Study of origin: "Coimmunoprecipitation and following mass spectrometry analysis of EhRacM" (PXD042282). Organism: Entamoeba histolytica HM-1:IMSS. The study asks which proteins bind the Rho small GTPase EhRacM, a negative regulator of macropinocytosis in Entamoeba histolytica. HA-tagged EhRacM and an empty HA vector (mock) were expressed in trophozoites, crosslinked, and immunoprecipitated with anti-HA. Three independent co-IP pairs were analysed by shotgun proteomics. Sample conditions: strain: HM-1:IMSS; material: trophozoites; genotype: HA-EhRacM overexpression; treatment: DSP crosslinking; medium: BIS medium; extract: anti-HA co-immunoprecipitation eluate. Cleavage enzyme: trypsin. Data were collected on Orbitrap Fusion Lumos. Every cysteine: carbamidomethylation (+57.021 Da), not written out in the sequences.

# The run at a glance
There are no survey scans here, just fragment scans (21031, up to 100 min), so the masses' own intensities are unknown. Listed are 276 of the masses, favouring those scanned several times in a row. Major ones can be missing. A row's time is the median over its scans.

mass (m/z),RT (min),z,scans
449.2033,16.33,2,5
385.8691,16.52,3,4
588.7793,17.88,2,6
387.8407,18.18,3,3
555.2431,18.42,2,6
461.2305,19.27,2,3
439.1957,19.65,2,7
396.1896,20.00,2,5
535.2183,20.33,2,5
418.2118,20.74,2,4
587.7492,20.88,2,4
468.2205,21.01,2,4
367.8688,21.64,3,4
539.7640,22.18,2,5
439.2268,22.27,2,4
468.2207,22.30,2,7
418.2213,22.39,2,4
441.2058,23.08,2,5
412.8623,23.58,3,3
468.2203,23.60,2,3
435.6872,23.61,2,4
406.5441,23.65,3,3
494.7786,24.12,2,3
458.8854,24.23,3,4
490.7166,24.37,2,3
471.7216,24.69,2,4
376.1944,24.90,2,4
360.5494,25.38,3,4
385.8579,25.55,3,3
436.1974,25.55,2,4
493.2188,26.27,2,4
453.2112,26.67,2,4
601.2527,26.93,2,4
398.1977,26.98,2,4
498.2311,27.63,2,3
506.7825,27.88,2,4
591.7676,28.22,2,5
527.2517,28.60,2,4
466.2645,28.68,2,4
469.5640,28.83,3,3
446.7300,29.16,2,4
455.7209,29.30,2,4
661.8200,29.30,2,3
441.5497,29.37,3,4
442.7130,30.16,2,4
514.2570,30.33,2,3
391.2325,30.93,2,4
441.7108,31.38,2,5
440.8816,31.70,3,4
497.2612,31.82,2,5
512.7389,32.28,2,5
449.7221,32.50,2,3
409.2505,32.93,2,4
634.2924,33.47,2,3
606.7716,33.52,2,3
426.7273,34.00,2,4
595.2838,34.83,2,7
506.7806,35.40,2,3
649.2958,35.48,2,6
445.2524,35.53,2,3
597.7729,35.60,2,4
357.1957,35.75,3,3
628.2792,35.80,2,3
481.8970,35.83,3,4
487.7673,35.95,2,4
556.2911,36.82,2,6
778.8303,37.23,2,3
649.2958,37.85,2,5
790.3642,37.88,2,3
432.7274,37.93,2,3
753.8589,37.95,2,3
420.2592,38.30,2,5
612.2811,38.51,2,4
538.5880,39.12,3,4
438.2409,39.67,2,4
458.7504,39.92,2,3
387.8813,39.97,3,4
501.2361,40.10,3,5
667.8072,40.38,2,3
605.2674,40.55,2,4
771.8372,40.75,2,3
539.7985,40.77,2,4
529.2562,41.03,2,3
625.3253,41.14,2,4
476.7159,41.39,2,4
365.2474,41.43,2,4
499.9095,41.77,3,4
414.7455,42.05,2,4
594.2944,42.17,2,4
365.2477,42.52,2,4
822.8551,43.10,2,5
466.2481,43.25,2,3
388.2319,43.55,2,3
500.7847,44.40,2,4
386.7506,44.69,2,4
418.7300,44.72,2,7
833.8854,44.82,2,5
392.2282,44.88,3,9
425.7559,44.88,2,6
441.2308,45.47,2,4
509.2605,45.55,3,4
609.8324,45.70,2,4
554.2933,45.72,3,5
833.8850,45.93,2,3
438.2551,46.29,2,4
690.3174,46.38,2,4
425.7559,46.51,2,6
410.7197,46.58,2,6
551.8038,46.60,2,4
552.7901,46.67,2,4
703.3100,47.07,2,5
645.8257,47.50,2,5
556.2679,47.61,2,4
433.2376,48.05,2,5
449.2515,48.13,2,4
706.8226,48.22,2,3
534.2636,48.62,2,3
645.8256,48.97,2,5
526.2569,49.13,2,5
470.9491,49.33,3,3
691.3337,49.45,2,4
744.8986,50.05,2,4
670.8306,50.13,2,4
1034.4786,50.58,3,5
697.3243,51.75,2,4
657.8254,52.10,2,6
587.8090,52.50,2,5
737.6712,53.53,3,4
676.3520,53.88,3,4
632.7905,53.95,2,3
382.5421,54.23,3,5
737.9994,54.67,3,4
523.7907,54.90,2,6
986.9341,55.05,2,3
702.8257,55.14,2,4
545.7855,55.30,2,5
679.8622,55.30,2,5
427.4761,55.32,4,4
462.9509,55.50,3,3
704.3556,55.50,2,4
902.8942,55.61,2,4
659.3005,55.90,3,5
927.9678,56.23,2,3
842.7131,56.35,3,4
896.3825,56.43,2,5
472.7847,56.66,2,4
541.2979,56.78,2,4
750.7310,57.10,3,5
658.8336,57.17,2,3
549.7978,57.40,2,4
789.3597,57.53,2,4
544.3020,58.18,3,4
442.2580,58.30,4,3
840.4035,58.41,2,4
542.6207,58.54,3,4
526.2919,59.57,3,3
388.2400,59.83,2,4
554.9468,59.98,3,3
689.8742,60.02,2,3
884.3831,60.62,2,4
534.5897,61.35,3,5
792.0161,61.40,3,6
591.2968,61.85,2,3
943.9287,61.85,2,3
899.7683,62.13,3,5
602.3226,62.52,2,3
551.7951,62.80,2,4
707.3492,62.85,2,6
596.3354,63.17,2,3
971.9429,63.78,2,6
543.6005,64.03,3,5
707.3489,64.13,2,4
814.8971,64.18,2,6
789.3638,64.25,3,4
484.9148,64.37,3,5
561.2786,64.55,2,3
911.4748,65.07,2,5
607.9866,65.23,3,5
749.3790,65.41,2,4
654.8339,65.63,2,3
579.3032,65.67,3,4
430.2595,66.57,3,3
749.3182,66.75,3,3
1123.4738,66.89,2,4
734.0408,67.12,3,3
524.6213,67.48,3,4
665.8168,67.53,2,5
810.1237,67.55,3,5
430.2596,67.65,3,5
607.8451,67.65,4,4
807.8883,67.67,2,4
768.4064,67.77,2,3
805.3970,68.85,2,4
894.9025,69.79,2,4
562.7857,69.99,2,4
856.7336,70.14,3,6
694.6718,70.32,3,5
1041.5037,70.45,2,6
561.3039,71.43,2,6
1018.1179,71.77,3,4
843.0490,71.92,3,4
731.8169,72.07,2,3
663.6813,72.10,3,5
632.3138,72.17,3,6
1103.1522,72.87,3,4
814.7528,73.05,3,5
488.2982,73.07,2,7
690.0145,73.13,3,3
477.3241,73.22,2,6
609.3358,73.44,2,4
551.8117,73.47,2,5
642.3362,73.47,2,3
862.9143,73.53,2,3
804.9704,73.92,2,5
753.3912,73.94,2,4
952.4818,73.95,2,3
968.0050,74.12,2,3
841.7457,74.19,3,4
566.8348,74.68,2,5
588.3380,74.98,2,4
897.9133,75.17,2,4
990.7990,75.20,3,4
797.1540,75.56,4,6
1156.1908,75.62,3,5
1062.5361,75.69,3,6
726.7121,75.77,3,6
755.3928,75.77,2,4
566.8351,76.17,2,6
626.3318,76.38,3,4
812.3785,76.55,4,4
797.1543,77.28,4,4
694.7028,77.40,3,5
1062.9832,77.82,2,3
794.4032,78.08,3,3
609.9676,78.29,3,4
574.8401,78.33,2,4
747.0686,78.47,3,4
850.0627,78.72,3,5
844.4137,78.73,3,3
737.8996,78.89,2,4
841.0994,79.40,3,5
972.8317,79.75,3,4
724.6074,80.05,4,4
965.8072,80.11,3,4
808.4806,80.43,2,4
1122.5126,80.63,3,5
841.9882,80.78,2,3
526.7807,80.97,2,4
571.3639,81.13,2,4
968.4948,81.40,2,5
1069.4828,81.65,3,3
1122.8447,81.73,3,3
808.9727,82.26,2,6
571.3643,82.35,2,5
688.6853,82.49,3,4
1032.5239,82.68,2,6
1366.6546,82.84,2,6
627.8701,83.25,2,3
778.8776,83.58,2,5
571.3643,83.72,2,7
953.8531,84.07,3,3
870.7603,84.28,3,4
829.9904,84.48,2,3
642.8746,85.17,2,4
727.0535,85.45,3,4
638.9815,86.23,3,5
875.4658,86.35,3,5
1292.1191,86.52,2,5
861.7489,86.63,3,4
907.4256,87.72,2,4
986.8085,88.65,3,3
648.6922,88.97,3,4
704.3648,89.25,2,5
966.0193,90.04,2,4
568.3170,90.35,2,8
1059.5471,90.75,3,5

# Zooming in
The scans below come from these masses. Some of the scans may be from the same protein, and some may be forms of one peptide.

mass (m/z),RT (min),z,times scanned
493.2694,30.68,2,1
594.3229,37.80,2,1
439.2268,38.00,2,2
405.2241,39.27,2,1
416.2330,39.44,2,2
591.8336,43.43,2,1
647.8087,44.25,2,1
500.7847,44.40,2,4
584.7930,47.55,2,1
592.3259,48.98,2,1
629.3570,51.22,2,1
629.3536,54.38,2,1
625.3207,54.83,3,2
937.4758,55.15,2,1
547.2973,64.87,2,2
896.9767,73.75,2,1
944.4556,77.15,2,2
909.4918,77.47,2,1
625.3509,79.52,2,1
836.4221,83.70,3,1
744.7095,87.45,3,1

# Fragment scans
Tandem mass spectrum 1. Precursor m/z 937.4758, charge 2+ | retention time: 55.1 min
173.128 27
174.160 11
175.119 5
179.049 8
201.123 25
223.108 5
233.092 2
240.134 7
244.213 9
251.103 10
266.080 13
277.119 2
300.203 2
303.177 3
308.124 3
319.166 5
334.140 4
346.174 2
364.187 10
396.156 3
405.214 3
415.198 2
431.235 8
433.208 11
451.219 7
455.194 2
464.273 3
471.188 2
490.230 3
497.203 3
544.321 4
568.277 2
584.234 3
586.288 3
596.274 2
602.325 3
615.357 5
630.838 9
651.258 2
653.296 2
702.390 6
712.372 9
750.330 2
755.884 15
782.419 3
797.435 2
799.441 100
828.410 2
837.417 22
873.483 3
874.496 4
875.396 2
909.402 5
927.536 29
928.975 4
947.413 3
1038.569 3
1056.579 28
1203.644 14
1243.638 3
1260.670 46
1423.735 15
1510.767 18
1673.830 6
Candidates, best first:
* SIYSYGFEKPSAIQQR 99%
From: RNA helicase (EHI_093900, C4LYI1)
Assigned peaks:
175.119,y1
303.177,y2
431.235,y3
544.321,y4
615.357,y5
702.390,y6
799.441,y7
927.536,y8
464.273,y8^2
1056.579,y9
1203.644,y10
602.325,y10^2
1260.670,y11
630.838,y11^2
1423.735,y12
712.372,y12^2
1510.767,y13
755.884,y13^2
1673.830,y14
837.417,y14^2
201.123,b2
364.187,b3
451.219,b4
947.413,b8
782.419,y7-NH3
1038.569,y9-H2O
1243.638,y11-NH3
828.410,y14-H2O^2
346.174,b3-H2O
433.208,b4-H2O
596.274,b5-H2O
653.296,b6-H2O
173.128,a2
223.108,int. YS-CO
233.092,int. YS-H2O
251.103,int. YS
277.119,int. FE
308.124,int. SYG
334.140,int. GFE
405.214,int. FEK
455.194,int. SYGF
471.188,int. YSYG
497.203,int. YGFE

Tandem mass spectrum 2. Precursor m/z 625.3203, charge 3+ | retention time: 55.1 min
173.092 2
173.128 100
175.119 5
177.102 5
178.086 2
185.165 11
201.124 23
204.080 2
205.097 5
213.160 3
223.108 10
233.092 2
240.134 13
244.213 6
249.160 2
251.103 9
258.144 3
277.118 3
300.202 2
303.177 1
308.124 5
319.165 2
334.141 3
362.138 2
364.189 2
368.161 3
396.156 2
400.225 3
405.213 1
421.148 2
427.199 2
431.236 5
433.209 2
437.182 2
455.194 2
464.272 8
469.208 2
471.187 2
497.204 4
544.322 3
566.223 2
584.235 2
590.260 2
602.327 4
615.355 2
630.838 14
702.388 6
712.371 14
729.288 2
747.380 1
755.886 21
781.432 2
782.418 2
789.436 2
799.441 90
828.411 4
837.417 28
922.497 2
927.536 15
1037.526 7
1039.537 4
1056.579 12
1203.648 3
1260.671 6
The same neutral mass as scan 1, in a different charge state and at about the same time. The peaks in common include scan 1's y9, y10, y10^2, y11, y11^2, y12^2, y13^2 and y14^2.
Candidates, best first:
* SIYSYGFEKPSAIQQR 99%
From: RNA helicase (EHI_093900, C4LYI1)
Assigned peaks:
175.119,y1
303.177,y2
431.236,y3
544.322,y4
615.355,y5
702.388,y6
799.441,y7
400.225,y7^2
927.536,y8
464.272,y8^2
1056.579,y9
1203.648,y10
602.327,y10^2
1260.671,y11
630.838,y11^2
712.371,y12^2
755.886,y13^2
837.417,y14^2
201.124,b2
364.189,b3
781.432,y7-H2O
782.418,y7-NH3
828.411,y14-H2O^2
433.209,b4-H2O
173.128,a2
177.102,int. GF-CO
205.097,int. GF
223.108,int. YS-CO
233.092,int. YS-H2O
240.134,int. EK-H2O
251.103,int. YS
258.144,int. EK
277.118,int. FE
308.124,int. SYG
334.141,int. GFE
368.161,int. YGF
405.213,int. FEK
455.194,int. SYGF
471.187,int. YSYG
497.204,int. YGFE

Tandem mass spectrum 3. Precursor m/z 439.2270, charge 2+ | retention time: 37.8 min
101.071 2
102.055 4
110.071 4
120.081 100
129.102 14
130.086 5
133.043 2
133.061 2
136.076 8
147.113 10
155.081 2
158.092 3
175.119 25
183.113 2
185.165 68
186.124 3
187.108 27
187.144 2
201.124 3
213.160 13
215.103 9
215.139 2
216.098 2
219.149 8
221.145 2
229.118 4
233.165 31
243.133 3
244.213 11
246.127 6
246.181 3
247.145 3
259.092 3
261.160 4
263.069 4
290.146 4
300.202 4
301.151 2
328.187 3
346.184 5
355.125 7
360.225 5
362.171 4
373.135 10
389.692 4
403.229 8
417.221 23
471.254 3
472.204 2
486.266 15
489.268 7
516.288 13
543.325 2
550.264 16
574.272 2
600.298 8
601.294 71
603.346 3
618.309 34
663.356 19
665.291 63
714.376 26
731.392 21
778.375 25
Candidates, best first:
* VLDM[+15.9949]LDR 99%
From: RNA helicase (EHI_093900, C4LYI1)
Assigned peaks:
175.119,y1
290.146,y2
403.229,y3
550.264,y4
665.291,y5
778.375,y6
389.692,y6^2
213.160,b2
328.187,b3
158.092,y1-NH3
486.266,y4-CH4SO
601.294,y5-CH4SO
714.376,y6-CH4SO
185.165,a2

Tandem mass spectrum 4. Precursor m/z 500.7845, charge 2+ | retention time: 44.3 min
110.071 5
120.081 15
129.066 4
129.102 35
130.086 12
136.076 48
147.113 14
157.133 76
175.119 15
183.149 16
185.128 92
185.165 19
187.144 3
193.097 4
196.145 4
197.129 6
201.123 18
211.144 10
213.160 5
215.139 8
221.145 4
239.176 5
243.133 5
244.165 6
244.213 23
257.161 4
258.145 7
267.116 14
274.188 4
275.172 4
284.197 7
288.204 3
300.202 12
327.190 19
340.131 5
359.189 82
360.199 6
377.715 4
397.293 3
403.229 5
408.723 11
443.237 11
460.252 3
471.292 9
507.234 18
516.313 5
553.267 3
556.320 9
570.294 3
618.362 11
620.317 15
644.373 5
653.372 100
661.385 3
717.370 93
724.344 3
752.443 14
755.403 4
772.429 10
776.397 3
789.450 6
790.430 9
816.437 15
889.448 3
Candidates, best first:
* AIVPLM[+15.9949]QGR 99%
From: RNA helicase (EHI_093900, C4LYI1)
Assigned peaks:
175.119,y1
360.199,y3
507.234,y4
620.317,y5
717.370,y6
359.189,y6^2
816.437,y7
408.723,y7^2
185.128,b2
284.197,b3
443.237,y4-CH4SO
556.320,y5-CH4SO
653.372,y6-CH4SO
327.190,y6-CH4SO^2
752.443,y7-CH4SO
157.133,a2
183.149,int. PL-CO
185.165,int. IV-CO
197.129,int. VP
211.144,int. PL
213.160,int. IV

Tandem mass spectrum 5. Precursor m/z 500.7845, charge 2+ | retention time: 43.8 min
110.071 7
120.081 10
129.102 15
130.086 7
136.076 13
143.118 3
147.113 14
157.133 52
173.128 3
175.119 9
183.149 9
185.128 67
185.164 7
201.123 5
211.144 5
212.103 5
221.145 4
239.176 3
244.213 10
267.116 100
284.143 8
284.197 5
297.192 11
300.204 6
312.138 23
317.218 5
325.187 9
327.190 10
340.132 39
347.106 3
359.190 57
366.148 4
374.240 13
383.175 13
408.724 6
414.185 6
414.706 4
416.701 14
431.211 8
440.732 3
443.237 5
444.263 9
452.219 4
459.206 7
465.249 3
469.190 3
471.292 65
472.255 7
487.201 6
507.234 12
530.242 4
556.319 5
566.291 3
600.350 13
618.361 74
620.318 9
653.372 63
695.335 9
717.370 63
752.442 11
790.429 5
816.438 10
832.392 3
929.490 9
Same precursor as scan 4. The peaks in common include scan 4's b3, y1, y4, y5, y6, y6^2, y7 and y7^2.
Candidates, best first:
* AIVPLM[+15.9949]QGR 99%
From: RNA helicase (EHI_093900, C4LYI1)
Assigned peaks:
175.119,y1
507.234,y4
620.318,y5
717.370,y6
359.190,y6^2
816.438,y7
408.724,y7^2
185.128,b2
284.197,b3
443.237,y4-CH4SO
556.319,y5-CH4SO
653.372,y6-CH4SO
327.190,y6-CH4SO^2
752.442,y7-CH4SO
157.133,a2

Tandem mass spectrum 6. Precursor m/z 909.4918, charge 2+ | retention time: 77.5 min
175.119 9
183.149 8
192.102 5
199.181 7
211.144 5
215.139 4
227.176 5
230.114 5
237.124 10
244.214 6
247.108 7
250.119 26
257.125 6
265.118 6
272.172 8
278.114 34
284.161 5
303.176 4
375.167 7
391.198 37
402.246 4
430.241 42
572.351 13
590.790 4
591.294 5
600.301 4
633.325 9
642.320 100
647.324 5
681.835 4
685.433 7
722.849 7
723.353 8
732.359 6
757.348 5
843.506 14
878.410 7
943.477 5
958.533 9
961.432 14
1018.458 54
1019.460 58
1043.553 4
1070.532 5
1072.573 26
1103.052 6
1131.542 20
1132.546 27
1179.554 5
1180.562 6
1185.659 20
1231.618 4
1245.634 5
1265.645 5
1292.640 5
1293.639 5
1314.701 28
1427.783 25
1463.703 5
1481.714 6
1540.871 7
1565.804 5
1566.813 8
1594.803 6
Candidates, best first:
* NYIIELNDSAIGLVQR 99%
From: Synapsin, putative (EHI_127220, C4LWZ5)
Assigned peaks:
175.119,y1
303.176,y2
402.246,y3
572.351,y5
685.433,y6
843.506,y8
958.533,y9
1072.573,y10
1185.659,y11
1314.701,y12
1427.783,y13
1540.871,y14
278.114,b2
391.198,b3
633.325,b5
250.119,a2
Likely interfering peptide: YTQQGGSRPFGISTLIGGFDPDGTPR (3+, m/z 908.79): b2 265.118, y2 272.172, y4 430.241, y6 642.320, y7 757.348, b8 878.410, y9 961.432, y10 1018.458, y11 1131.542, b11 1179.554, b12 1292.640

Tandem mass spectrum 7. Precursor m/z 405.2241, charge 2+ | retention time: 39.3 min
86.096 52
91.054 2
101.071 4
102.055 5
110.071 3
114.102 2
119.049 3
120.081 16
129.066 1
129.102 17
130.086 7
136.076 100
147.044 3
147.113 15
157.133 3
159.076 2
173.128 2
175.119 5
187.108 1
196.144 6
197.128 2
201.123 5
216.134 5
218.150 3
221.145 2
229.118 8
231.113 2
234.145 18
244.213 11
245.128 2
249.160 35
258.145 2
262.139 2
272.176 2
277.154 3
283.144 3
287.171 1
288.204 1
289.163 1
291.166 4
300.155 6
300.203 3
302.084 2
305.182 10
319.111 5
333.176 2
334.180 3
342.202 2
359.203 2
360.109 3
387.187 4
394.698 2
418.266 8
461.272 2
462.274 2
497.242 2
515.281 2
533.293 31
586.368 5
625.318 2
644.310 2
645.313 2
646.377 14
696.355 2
Candidates, best first:
* YIDLASK 99%
From: Synapsin, putative (EHI_127220, C4LWZ5)
Assigned peaks:
147.113,y1
234.145,y2
305.182,y3
418.266,y4
533.293,y5
646.377,y6
277.154,b2
129.102,y1-H2O
130.086,y1-NH3
216.134,y2-H2O
287.171,y3-H2O
201.123,y4-NH3^2
515.281,y5-H2O
258.145,y5-H2O^2
249.160,a2
159.076,int. AS
229.118,int. ID
300.155,int. DLA
342.202,int. IDL
387.187,int. DLAS
86.096,imm L/I
136.076,imm Y

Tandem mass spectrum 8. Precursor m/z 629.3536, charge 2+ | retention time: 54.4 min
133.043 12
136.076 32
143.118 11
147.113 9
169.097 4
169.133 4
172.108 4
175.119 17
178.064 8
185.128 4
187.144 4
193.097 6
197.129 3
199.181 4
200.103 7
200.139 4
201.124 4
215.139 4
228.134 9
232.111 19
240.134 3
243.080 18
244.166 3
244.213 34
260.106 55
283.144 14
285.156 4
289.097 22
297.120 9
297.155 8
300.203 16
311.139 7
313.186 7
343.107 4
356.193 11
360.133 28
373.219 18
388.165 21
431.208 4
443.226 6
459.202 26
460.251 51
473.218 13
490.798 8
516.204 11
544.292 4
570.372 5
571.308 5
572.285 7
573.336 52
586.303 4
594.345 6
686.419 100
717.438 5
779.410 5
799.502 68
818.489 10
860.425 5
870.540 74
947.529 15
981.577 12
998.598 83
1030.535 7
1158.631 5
Candidates, best first:
* VCQAILLSPTR 99%
From: RNA helicase (EHI_093900, C4LYI1)
Assigned peaks:
175.119,y1
373.219,y3
460.251,y4
573.336,y5
686.419,y6
799.502,y7
870.540,y8
998.598,y9
1158.631,y10
260.106,b2
388.165,b3
459.202,b4
572.285,b5
356.193,y3-NH3
443.226,y4-NH3
981.577,y9-NH3
490.798,y9-H2O^2
571.308,y10-NH3^2
232.111,a2
431.208,a4
544.292,a5
172.108,int. QA-CO
185.128,int. AI
200.103,int. QA
201.124,int. LS
289.097,int. CQ
313.186,int. QAI
360.133,int. CQA
473.218,int. CQAI
133.043,imm C(cam)
Likely interfering peptide: YFETFGPIRK (2+, m/z 629.34): y1 147.113, b2 311.139, y5 570.372, y6 717.438, y7 818.489, y8 947.529

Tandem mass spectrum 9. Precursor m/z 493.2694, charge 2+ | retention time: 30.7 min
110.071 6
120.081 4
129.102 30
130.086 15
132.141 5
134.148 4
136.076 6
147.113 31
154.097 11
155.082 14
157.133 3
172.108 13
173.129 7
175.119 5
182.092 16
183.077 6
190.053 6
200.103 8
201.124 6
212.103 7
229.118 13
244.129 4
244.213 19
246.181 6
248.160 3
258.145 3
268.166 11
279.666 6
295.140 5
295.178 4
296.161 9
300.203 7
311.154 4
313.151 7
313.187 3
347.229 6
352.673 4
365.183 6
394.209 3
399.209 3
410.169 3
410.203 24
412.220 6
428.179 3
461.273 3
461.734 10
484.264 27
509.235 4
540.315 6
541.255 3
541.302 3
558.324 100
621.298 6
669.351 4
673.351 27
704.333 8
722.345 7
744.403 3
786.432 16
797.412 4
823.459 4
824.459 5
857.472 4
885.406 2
Candidates, best first:
* QAIDPNTVK 99%
From: RNA helicase (EHI_093900, C4LYI1)
Assigned peaks:
147.113,y1
246.181,y2
347.229,y3
461.273,y4
558.324,y5
279.666,y5^2
673.351,y6
786.432,y7
857.472,y8
200.103,b2
313.187,b3
129.102,y1-H2O
130.086,y1-NH3
540.315,y5-H2O
541.302,y5-NH3
182.092,b2-H2O
183.077,b2-NH3
295.178,b3-H2O
296.161,b3-NH3
410.203,b4-H2O
621.298,b6-H2O
722.345,b7-H2O
172.108,a2
484.264,p-H2O^2
173.129,int. TV-CO
201.124,int. TV
212.103,int. PN
229.118,int. ID
295.140,int. PNT-H2O
313.151,int. PNT
412.220,int. PNTV
428.179,int. DPNT

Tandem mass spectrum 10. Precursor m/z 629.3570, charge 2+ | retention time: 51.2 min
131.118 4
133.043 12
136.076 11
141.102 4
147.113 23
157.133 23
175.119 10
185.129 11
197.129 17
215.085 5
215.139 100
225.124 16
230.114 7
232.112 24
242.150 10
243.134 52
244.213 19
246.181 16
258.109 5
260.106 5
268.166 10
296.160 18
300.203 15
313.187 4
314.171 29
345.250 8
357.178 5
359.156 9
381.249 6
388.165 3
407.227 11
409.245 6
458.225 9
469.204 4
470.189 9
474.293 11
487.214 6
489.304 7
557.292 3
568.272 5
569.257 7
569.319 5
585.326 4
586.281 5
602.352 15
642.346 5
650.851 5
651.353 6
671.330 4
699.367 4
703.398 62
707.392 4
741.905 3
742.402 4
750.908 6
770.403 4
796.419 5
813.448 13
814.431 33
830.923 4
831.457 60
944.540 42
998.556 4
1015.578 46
Candidates, best first:
* ELALQTQEVVK 99%
From: RNA helicase (EHI_093900, C4LYI1)
Assigned peaks:
147.113,y1
246.181,y2
345.250,y3
474.293,y4
602.352,y5
703.398,y6
831.457,y7
944.540,y8
1015.578,y9
243.134,b2
314.171,b3
585.326,y5-NH3
813.448,y7-H2O
814.431,y7-NH3
407.227,y7-H2O^2
998.556,y9-NH3
225.124,b2-H2O
296.160,b3-H2O
409.245,b4-H2O
215.139,a2
157.133,int. LA-CO
185.129,int. LA
230.114,int. QT
242.150,int. LQ
258.109,int. QE
313.187,int. ALQ
357.178,int. QEV
359.156,int. TQE
458.225,int. TQEV
487.214,int. QTQE

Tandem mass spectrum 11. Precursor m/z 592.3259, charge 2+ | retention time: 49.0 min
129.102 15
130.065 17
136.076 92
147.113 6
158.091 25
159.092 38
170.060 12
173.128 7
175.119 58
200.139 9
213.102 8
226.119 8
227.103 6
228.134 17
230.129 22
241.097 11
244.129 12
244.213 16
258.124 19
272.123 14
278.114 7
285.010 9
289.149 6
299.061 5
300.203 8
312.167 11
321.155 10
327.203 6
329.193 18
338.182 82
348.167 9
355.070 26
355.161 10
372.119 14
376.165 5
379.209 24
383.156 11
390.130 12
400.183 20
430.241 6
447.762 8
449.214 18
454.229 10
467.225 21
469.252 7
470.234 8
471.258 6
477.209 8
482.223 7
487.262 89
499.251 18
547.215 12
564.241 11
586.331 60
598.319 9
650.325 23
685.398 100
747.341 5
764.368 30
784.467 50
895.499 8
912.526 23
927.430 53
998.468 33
Candidates, best first:
* N[+0.9840]GVQVVVGTPGR 95%
From: RNA helicase (EHI_093900, C4LYI1)
Assigned peaks:
175.119,y1
329.193,y3
430.241,y4
487.262,y5
586.331,y6
685.398,y7
784.467,y8
912.526,y9
272.123,b3
400.183,b4
499.251,b5
598.319,b6
158.091,y1-NH3
312.167,y3-NH3
469.252,y5-H2O
470.234,y5-NH3
895.499,y9-NH3
447.762,y9-H2O^2
383.156,b4-NH3
482.223,b5-NH3
244.129,a3
471.258,a5
200.139,int. VQ-CO
228.134,int. VQ
327.203,int. VQV

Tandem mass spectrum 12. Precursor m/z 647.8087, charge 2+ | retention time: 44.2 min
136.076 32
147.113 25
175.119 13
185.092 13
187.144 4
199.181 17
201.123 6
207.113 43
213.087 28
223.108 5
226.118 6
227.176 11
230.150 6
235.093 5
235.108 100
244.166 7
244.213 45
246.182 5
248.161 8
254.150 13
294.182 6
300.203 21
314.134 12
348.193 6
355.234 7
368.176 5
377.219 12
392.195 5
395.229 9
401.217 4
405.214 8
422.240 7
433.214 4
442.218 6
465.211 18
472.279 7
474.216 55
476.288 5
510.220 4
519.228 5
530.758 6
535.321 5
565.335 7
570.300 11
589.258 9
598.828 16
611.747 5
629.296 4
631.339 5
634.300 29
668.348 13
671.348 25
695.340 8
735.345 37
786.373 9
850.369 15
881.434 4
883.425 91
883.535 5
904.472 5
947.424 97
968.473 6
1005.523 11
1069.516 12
Candidates, best first:
* YAIPDTPM[+15.9949]NTR 99%
From: Synapsin, putative (EHI_127220, C4LWZ5)
Assigned peaks:
175.119,y1
634.300,y5
735.345,y6
368.176,y6^2
850.369,y7
947.424,y8
474.216,y8^2
530.758,y9^2
235.108,b2
348.193,b3
570.300,y5-CH4SO
671.348,y6-CH4SO
786.373,y7-CH4SO
883.425,y8-CH4SO
442.218,y8-CH4SO^2
465.211,y8-H2O^2
207.113,a2
185.092,int. PD-CO
213.087,int. PD
314.134,int. PDT
136.076,imm Y

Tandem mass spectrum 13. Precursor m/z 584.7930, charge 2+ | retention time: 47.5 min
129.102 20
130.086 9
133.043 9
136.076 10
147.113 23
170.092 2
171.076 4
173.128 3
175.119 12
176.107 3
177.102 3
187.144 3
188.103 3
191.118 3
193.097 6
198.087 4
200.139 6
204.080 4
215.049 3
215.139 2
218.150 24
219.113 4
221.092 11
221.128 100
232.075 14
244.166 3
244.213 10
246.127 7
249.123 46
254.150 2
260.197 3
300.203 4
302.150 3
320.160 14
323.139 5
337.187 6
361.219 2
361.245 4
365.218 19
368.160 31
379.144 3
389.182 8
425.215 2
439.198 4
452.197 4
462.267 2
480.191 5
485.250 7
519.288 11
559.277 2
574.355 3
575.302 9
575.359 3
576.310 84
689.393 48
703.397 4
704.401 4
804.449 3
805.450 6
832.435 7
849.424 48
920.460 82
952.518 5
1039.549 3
Candidates, best first:
* TFACIGGTSVR 99%
From: RNA helicase (EHI_093900, C4LYI1)
Assigned peaks:
175.119,y1
361.219,y3
462.267,y4
519.288,y5
576.310,y6
689.393,y7
849.424,y8
425.215,y8^2
920.460,y9
249.123,b2
320.160,b3
480.191,b4
302.150,b3-H2O
221.128,a2
452.197,a4
191.118,int. FA-CO
204.080,int. AC-CO
219.113,int. FA
232.075,int. AC
379.144,int. FAC
133.043,imm C(cam)
Likely interfering peptide: QSFTENVTIK (2+, m/z 583.81): y1 147.113, y2 260.197, y3 361.245, y5 574.355, y6 703.397, y7 804.449

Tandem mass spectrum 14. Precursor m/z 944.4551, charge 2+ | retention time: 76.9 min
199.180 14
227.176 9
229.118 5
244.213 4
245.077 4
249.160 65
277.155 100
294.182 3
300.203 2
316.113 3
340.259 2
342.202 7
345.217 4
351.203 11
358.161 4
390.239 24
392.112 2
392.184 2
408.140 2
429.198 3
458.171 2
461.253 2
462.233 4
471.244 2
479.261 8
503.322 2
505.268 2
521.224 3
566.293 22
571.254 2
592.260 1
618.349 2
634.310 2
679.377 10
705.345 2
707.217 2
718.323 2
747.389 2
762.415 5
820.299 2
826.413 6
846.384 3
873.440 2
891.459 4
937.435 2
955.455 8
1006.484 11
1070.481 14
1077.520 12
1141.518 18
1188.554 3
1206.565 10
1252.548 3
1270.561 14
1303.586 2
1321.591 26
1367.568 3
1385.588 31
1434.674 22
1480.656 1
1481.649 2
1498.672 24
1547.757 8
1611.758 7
Candidates, best first:
* YLILDEADEM[+15.9949]LSQGFK 99%
From: RNA helicase (EHI_093900, C4LYI1)
Assigned peaks:
294.182,y2
351.203,y3
479.261,y4
566.293,y5
679.377,y6
826.413,y7
955.455,y8
1070.481,y9
1141.518,y10
1270.561,y11
1385.588,y12
1498.672,y13
1611.758,y14
277.155,b2
390.239,b3
503.322,b4
618.349,b5
747.389,b6
461.253,y4-H2O
462.233,y4-NH3
762.415,y7-CH4SO
891.459,y8-CH4SO
1006.484,y9-CH4SO
1077.520,y10-CH4SO
1206.565,y11-CH4SO
1252.548,y11-H2O
1321.591,y12-CH4SO
1367.568,y12-H2O
1434.674,y13-CH4SO
1480.656,y13-H2O
1481.649,y13-NH3
1547.757,y14-CH4SO
249.160,a2
199.180,int. LI-CO
227.176,int. LI
229.118,int. LD
245.077,int. DE
316.113,int. DEA
340.259,int. LIL
342.202,int. ILD
358.161,int. LDE
392.112,int. DEM[+15.9949]
429.198,int. LDEA
471.244,int. ILDE

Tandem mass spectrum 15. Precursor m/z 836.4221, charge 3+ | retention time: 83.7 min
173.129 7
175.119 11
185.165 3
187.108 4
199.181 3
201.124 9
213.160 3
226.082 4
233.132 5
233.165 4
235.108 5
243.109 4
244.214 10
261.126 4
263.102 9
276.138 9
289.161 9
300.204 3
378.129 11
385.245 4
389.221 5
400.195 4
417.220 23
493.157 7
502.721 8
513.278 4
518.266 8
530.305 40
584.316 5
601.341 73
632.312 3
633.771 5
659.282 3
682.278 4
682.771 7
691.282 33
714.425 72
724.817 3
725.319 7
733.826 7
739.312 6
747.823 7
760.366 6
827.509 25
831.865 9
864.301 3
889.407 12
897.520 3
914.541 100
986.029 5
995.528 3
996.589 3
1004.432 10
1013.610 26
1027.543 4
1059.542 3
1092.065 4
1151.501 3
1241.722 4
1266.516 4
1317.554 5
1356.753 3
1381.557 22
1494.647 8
Candidates, best first:
* M[+15.9949]KLENQEDFDDLVSLIALQNR 99%
From: Synapsin, putative (EHI_127220, C4LWZ5)
Assigned peaks:
175.119,y1
289.161,y2
417.220,y3
530.305,y4
601.341,y5
714.425,y6
827.509,y7
914.541,y8
1013.610,y9
1241.722,y11
1356.753,y12
276.138,b2
389.221,b3
518.266,b4
632.312,b5
760.366,b6
889.407,b7
1004.432,b8
502.721,b8^2
1151.501,b9
633.771,b10^2
1381.557,b11
691.282,b11^2
1494.647,b12
747.823,b12^2
400.195,y3-NH3
513.278,y4-NH3
584.316,y5-NH3
897.520,y8-NH3
996.589,y9-NH3
1317.554,b11-CH4SO
682.278,b11-H2O^2
682.771,b11-NH3^2
739.312,b12-NH3^2
831.865,b14-H2O^2
173.129,int. SL-CO
185.165,int. LV-CO
187.108,int. VS
201.124,int. SL
213.160,int. LV
235.108,int. DF-CO
243.109,int. NQ
263.102,int. DF
378.129,int. DFD
385.245,int. SLIA
493.157,int. DFDD

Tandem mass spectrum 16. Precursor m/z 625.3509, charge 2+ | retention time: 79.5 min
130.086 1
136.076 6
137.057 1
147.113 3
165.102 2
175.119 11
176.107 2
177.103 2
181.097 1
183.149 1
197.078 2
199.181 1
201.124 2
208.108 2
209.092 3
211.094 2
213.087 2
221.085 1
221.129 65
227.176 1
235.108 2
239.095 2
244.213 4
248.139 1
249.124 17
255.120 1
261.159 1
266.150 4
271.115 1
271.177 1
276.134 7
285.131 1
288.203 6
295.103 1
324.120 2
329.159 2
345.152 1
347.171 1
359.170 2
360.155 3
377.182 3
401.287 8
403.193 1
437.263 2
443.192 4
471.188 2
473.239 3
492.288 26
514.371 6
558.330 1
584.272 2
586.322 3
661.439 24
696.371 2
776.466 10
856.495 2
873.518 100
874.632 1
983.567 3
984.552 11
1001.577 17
Candidates, best first:
* TFQPDFLLIR 99%
From: Synapsin, putative (EHI_127220, C4LWZ5)
Assigned peaks:
175.119,y1
288.203,y2
401.287,y3
514.371,y4
661.439,y5
776.466,y6
873.518,y7
437.263,y7^2
1001.577,y8
249.124,b2
377.182,b3
271.177,y2-NH3
856.495,y7-NH3
983.567,y8-H2O
984.552,y8-NH3
492.288,y8-H2O^2
359.170,b3-H2O
360.155,b3-NH3
221.129,a2
199.181,int. LL-CO
213.087,int. PD
227.176,int. LL
248.139,int. FQ-CO
261.159,int. FL
276.134,int. FQ
473.239,int. PDFL
586.322,int. PDFLL

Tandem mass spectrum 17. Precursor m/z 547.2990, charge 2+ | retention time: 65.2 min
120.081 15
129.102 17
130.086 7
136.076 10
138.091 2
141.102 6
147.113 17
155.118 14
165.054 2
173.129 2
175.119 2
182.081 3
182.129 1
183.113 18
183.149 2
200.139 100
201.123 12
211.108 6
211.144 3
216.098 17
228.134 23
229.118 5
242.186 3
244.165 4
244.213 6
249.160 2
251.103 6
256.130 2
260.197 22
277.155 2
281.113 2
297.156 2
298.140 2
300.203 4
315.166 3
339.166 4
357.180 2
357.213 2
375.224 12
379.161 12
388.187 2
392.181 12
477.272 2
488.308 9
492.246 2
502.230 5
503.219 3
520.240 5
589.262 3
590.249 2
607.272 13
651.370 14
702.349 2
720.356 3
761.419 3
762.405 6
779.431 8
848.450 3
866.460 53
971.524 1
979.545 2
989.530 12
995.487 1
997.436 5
Candidates, best first:
* NLSQYLDIK 99%
From: RNA helicase (EHI_093900, C4LYI1)
Assigned peaks:
147.113,y1
260.197,y2
375.224,y3
488.308,y4
651.370,y5
779.431,y6
866.460,y7
979.545,y8
228.134,b2
315.166,b3
129.102,y1-H2O
130.086,y1-NH3
242.186,y2-H2O
357.213,y3-H2O
761.419,y6-H2O
762.405,y6-NH3
848.450,y7-H2O
211.108,b2-NH3
297.156,b3-H2O
298.140,b3-NH3
589.262,b5-NH3
702.349,b6-NH3
200.139,a2
173.129,int. LS-CO
183.113,int. LS-H2O
201.123,int. LS
216.098,int. SQ
229.118,int. LD
249.160,int. YL-CO
277.155,int. YL
379.161,int. SQY
392.181,int. YLD
492.246,int. LSQY
520.240,int. QYLD
136.076,imm Y

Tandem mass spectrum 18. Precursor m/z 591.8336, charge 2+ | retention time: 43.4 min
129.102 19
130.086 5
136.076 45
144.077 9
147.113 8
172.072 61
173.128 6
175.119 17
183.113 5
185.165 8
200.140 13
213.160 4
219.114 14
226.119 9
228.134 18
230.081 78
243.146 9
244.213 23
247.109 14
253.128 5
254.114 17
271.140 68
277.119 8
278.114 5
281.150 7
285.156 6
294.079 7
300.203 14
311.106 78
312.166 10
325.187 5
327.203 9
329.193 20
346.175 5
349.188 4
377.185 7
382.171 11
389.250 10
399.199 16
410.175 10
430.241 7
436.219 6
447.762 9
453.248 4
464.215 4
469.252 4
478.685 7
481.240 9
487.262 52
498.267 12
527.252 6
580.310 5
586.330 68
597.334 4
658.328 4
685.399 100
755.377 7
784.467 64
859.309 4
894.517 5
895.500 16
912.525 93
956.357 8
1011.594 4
Against scan 11, this peptide measures about 0.98 Da lighter. Shared peaks include scan 11's y1, y3, y4, y5, y6, y7, y8 and y9. Shifted by that mass: scan 11's b3 to 271.140, b4 to 399.199, b5 to 498.267, b6 to 597.334.
Candidates, best first:
* NGVQVVVGTPGR 99%
From: RNA helicase (EHI_093900, C4LYI1)
Assigned peaks:
175.119,y1
329.193,y3
430.241,y4
487.262,y5
586.330,y6
685.399,y7
784.467,y8
912.525,y9
1011.594,y10
172.072,b2
271.140,b3
399.199,b4
498.267,b5
597.334,b6
312.166,y3-NH3
469.252,y5-H2O
285.156,y6-NH3^2
894.517,y9-H2O
895.500,y9-NH3
447.762,y9-H2O^2
253.128,b3-H2O
254.114,b3-NH3
382.171,b4-NH3
481.240,b5-NH3
580.310,b6-NH3
144.077,a2
243.146,a3
200.140,int. VQ-CO
228.134,int. VQ
327.203,int. VQV

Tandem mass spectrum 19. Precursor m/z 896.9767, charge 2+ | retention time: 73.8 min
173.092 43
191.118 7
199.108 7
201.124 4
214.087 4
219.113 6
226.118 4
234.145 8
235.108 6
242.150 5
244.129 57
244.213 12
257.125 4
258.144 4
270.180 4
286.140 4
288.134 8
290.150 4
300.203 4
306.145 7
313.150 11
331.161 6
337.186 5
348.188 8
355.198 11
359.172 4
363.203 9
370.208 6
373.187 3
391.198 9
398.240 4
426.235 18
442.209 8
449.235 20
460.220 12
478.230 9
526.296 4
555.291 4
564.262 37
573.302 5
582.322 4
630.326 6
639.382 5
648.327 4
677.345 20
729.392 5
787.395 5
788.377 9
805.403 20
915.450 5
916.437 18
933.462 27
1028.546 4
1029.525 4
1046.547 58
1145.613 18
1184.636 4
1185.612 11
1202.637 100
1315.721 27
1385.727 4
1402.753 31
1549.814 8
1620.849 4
Candidates, best first:
* TAAFSIGVLQQIDTNSK 99%
From: RNA helicase (EHI_093900, C4LYI1)
Assigned peaks:
234.145,y2
348.188,y3
449.235,y4
564.262,y5
677.345,y6
805.403,y7
933.462,y8
1046.547,y9
1145.613,y10
1202.637,y11
1315.721,y12
1402.753,y13
1549.814,y14
1620.849,y15
173.092,b2
244.129,b3
391.198,b4
478.230,b5
331.161,y3-NH3
787.395,y7-H2O
788.377,y7-NH3
915.450,y8-H2O
916.437,y8-NH3
1028.546,y9-H2O
1029.525,y9-NH3
1184.636,y11-H2O
1185.612,y11-NH3
1385.727,y13-NH3
226.118,b3-H2O
373.187,b4-H2O
460.220,b5-H2O
630.326,b7-H2O
729.392,b8-H2O
363.203,a4
191.118,int. AF-CO
201.124,int. SI
219.113,int. AF
235.108,int. FS
242.150,int. LQ
257.125,int. QQ
258.144,int. SIG
270.180,int. IGV
288.134,int. AFS-H2O
290.150,int. AAF
306.145,int. AFS
370.208,int. LQQ
398.240,int. GVLQ

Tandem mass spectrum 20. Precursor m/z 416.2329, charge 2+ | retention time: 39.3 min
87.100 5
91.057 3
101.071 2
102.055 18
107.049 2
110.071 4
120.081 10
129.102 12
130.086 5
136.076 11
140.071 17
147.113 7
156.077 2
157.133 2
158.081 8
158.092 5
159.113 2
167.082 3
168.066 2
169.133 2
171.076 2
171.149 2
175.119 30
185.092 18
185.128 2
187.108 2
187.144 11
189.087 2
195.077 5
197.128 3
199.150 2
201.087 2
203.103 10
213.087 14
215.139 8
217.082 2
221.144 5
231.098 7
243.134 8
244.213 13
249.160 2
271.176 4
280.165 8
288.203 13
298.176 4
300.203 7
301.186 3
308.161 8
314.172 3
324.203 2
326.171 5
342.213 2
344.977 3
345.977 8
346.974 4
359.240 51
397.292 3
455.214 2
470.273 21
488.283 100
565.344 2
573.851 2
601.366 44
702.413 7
Candidates, best first:
* ETIEALR 99%
From: RNA helicase (EHI_093900, C4LYI1)
Assigned peaks:
175.119,y1
288.203,y2
359.240,y3
488.283,y4
601.366,y5
301.186,y5^2
702.413,y6
231.098,b2
158.092,y1-NH3
271.176,y2-NH3
342.213,y3-NH3
470.273,y4-H2O
213.087,b2-H2O
326.171,b3-H2O
455.214,b4-H2O
102.055,a1
203.103,a2
157.133,int. AL-CO
185.128,int. AL
187.144,int. TI-CO
197.128,int. TI-H2O
201.087,int. EA
215.139,int. TI
243.134,int. IE
314.172,int. IEA

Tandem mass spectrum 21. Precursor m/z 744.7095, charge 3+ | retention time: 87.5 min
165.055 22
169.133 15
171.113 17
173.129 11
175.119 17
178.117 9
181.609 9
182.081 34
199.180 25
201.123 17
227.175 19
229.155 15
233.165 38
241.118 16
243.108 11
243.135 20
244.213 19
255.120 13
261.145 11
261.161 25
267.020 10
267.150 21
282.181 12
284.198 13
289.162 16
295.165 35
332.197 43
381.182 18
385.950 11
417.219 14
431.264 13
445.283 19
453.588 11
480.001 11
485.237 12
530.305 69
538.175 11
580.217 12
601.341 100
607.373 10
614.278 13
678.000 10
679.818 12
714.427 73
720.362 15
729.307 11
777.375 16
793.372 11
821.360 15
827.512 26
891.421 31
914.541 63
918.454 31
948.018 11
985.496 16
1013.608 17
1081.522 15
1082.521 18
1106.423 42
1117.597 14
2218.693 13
Compared with scan 15, this peptide measures about 275.14 Da lighter. Shared peaks include scan 15's y2, y3, y4, y5, y6, y7, y8 and y9. Shifted by that mass: that scan's b4 to 243.135 (b2 here), b6 to 485.237 (b4 here), b7 to 614.278 (b5 here), b8 to 729.307 (b6 here), b11 to 1106.423 (b9 here).
Candidates, best first:
* LENQEDFDDLVSLIALQNR 99%
From: Synapsin, putative (EHI_127220, C4LWZ5)
Assigned peaks:
175.119,y1
289.162,y2
417.219,y3
530.305,y4
601.341,y5
714.427,y6
827.512,y7
914.541,y8
1013.608,y9
243.135,b2
485.237,b4
614.278,b5
729.307,b6
1106.423,b9
Likely interfering peptide: AVANETGVFLILINGPEIM[+15.9949]SK (3+, m/z 744.74): b2 171.113, y3 381.182, y6 720.362, y8 891.421, y10 1117.597

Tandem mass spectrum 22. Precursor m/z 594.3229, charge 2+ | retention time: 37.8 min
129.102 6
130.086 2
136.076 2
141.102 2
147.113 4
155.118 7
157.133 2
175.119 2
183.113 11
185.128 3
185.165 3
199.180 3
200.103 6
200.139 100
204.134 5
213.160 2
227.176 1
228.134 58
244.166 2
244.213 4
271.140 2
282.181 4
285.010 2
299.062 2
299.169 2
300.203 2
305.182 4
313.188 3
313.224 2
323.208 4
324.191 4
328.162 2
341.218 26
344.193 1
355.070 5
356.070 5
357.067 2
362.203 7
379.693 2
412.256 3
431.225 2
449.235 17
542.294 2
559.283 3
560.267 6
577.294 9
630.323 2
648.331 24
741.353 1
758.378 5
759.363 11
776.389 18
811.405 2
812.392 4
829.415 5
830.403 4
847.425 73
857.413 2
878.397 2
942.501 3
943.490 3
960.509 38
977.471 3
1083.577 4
Candidates, best first:
* NLIAQAQSGTGK 99%
From: RNA helicase (EHI_093900, C4LYI1)
Assigned peaks:
147.113,y1
204.134,y2
305.182,y3
362.203,y4
449.235,y5
577.294,y6
648.331,y7
776.389,y8
847.425,y9
960.509,y10
228.134,b2
341.218,b3
412.256,b4
129.102,y1-H2O
130.086,y1-NH3
344.193,y4-H2O
431.225,y5-H2O
559.283,y6-H2O
560.267,y6-NH3
630.323,y7-H2O
758.378,y8-H2O
759.363,y8-NH3
379.693,y8-H2O^2
829.415,y9-H2O
830.403,y9-NH3
942.501,y10-H2O
943.490,y10-NH3
323.208,b3-H2O
324.191,b3-NH3
200.139,a2
313.224,a3
157.133,int. IA-CO
185.128,int. IA
199.180,int. LI-CO
200.103,int. AQ
227.176,int. LI
271.140,int. AQA
313.188,int. IAQ
328.162,int. QAQ

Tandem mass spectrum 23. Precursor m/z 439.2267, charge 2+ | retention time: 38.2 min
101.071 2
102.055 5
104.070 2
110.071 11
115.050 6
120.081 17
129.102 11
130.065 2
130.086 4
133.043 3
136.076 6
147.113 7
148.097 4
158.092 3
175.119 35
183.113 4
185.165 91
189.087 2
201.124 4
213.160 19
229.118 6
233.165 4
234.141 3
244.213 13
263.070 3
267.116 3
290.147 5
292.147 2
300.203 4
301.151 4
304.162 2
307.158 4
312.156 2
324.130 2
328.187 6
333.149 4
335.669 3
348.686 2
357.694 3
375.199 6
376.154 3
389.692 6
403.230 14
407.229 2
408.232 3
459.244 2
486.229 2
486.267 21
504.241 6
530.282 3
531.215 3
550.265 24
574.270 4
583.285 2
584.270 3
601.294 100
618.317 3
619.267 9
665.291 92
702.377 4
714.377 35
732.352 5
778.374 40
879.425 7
Same precursor as scan 3. Recurring here: that scan's b3, y1, y2, y3, y4, y5, y6 and y6^2.
Candidates, best first:
* VLDM[+15.9949]LDR 99%
From: RNA helicase (EHI_093900, C4LYI1)
Assigned peaks:
175.119,y1
290.147,y2
403.230,y3
550.265,y4
665.291,y5
333.149,y5^2
778.374,y6
389.692,y6^2
213.160,b2
328.187,b3
158.092,y1-NH3
486.267,y4-CH4SO
601.294,y5-CH4SO
301.151,y5-CH4SO^2
714.377,y6-CH4SO
357.694,y6-CH4SO^2
185.165,a2
407.229,p-CH4SO^2
201.124,int. LD-CO
229.118,int. LD
263.070,int. DM[+15.9949]
376.154,int. LDM[+15.9949]
Likely interfering peptide: GGGEHFIDEAER (3+, m/z 439.53): b2 115.050, y2 304.162, y3 375.199, y4 504.241, y5 619.267, y6 732.352, y7 879.425

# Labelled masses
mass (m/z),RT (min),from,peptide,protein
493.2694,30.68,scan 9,QAIDPNTVK,RNA helicase (C4LYI1)
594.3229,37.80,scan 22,NLIAQAQSGTGK,RNA helicase (C4LYI1)
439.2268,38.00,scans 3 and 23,VLDM[+15.9949]LDR,RNA helicase (C4LYI1)
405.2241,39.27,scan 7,YIDLASK,"Synapsin, putative (C4LWZ5)"
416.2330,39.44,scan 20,ETIEALR,RNA helicase (C4LYI1)
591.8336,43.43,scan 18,NGVQVVVGTPGR,RNA helicase (C4LYI1)
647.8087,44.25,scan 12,YAIPDTPM[+15.9949]NTR,"Synapsin, putative (C4LWZ5)"
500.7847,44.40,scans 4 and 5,AIVPLM[+15.9949]QGR,RNA helicase (C4LYI1)
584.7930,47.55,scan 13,TFACIGGTSVR,RNA helicase (C4LYI1)
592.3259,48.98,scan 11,N[+0.9840]GVQVVVGTPGR,RNA helicase (C4LYI1)
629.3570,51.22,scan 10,ELALQTQEVVK,RNA helicase (C4LYI1)
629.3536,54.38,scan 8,VCQAILLSPTR,RNA helicase (C4LYI1)
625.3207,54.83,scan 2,SIYSYGFEKPSAIQQR,RNA helicase (C4LYI1)
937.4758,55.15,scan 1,SIYSYGFEKPSAIQQR,RNA helicase (C4LYI1)
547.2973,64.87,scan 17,NLSQYLDIK,RNA helicase (C4LYI1)
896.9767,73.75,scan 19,TAAFSIGVLQQIDTNSK,RNA helicase (C4LYI1)
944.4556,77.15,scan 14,YLILDEADEM[+15.9949]LSQGFK,RNA helicase (C4LYI1)
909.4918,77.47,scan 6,NYIIELNDSAIGLVQR,"Synapsin, putative (C4LWZ5)"
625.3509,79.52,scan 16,TFQPDFLLIR,"Synapsin, putative (C4LWZ5)"
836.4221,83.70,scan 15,M[+15.9949]KLENQEDFDDLVSLIALQNR,"Synapsin, putative (C4LWZ5)"
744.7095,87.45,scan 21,LENQEDFDDLVSLIALQNR,"Synapsin, putative (C4LWZ5)"

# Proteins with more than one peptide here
- Scans 1, 2, 3, 4, 5, 8, 9, 10, 11, 13, 14, 17, 18, 19, 20, 22 and 23: 13 peptides of RNA helicase (EHI_093900, C4LYI1). These scans cover residues 32-178 of its 391 residues.
- Scans 6, 7, 12, 15, 16 and 21: 6 peptides of Synapsin, putative (EHI_127220, C4LWZ5). These scans cover residues 63-73, 75-84, 176-196, 250-256 and 276-291 of its 314 residues.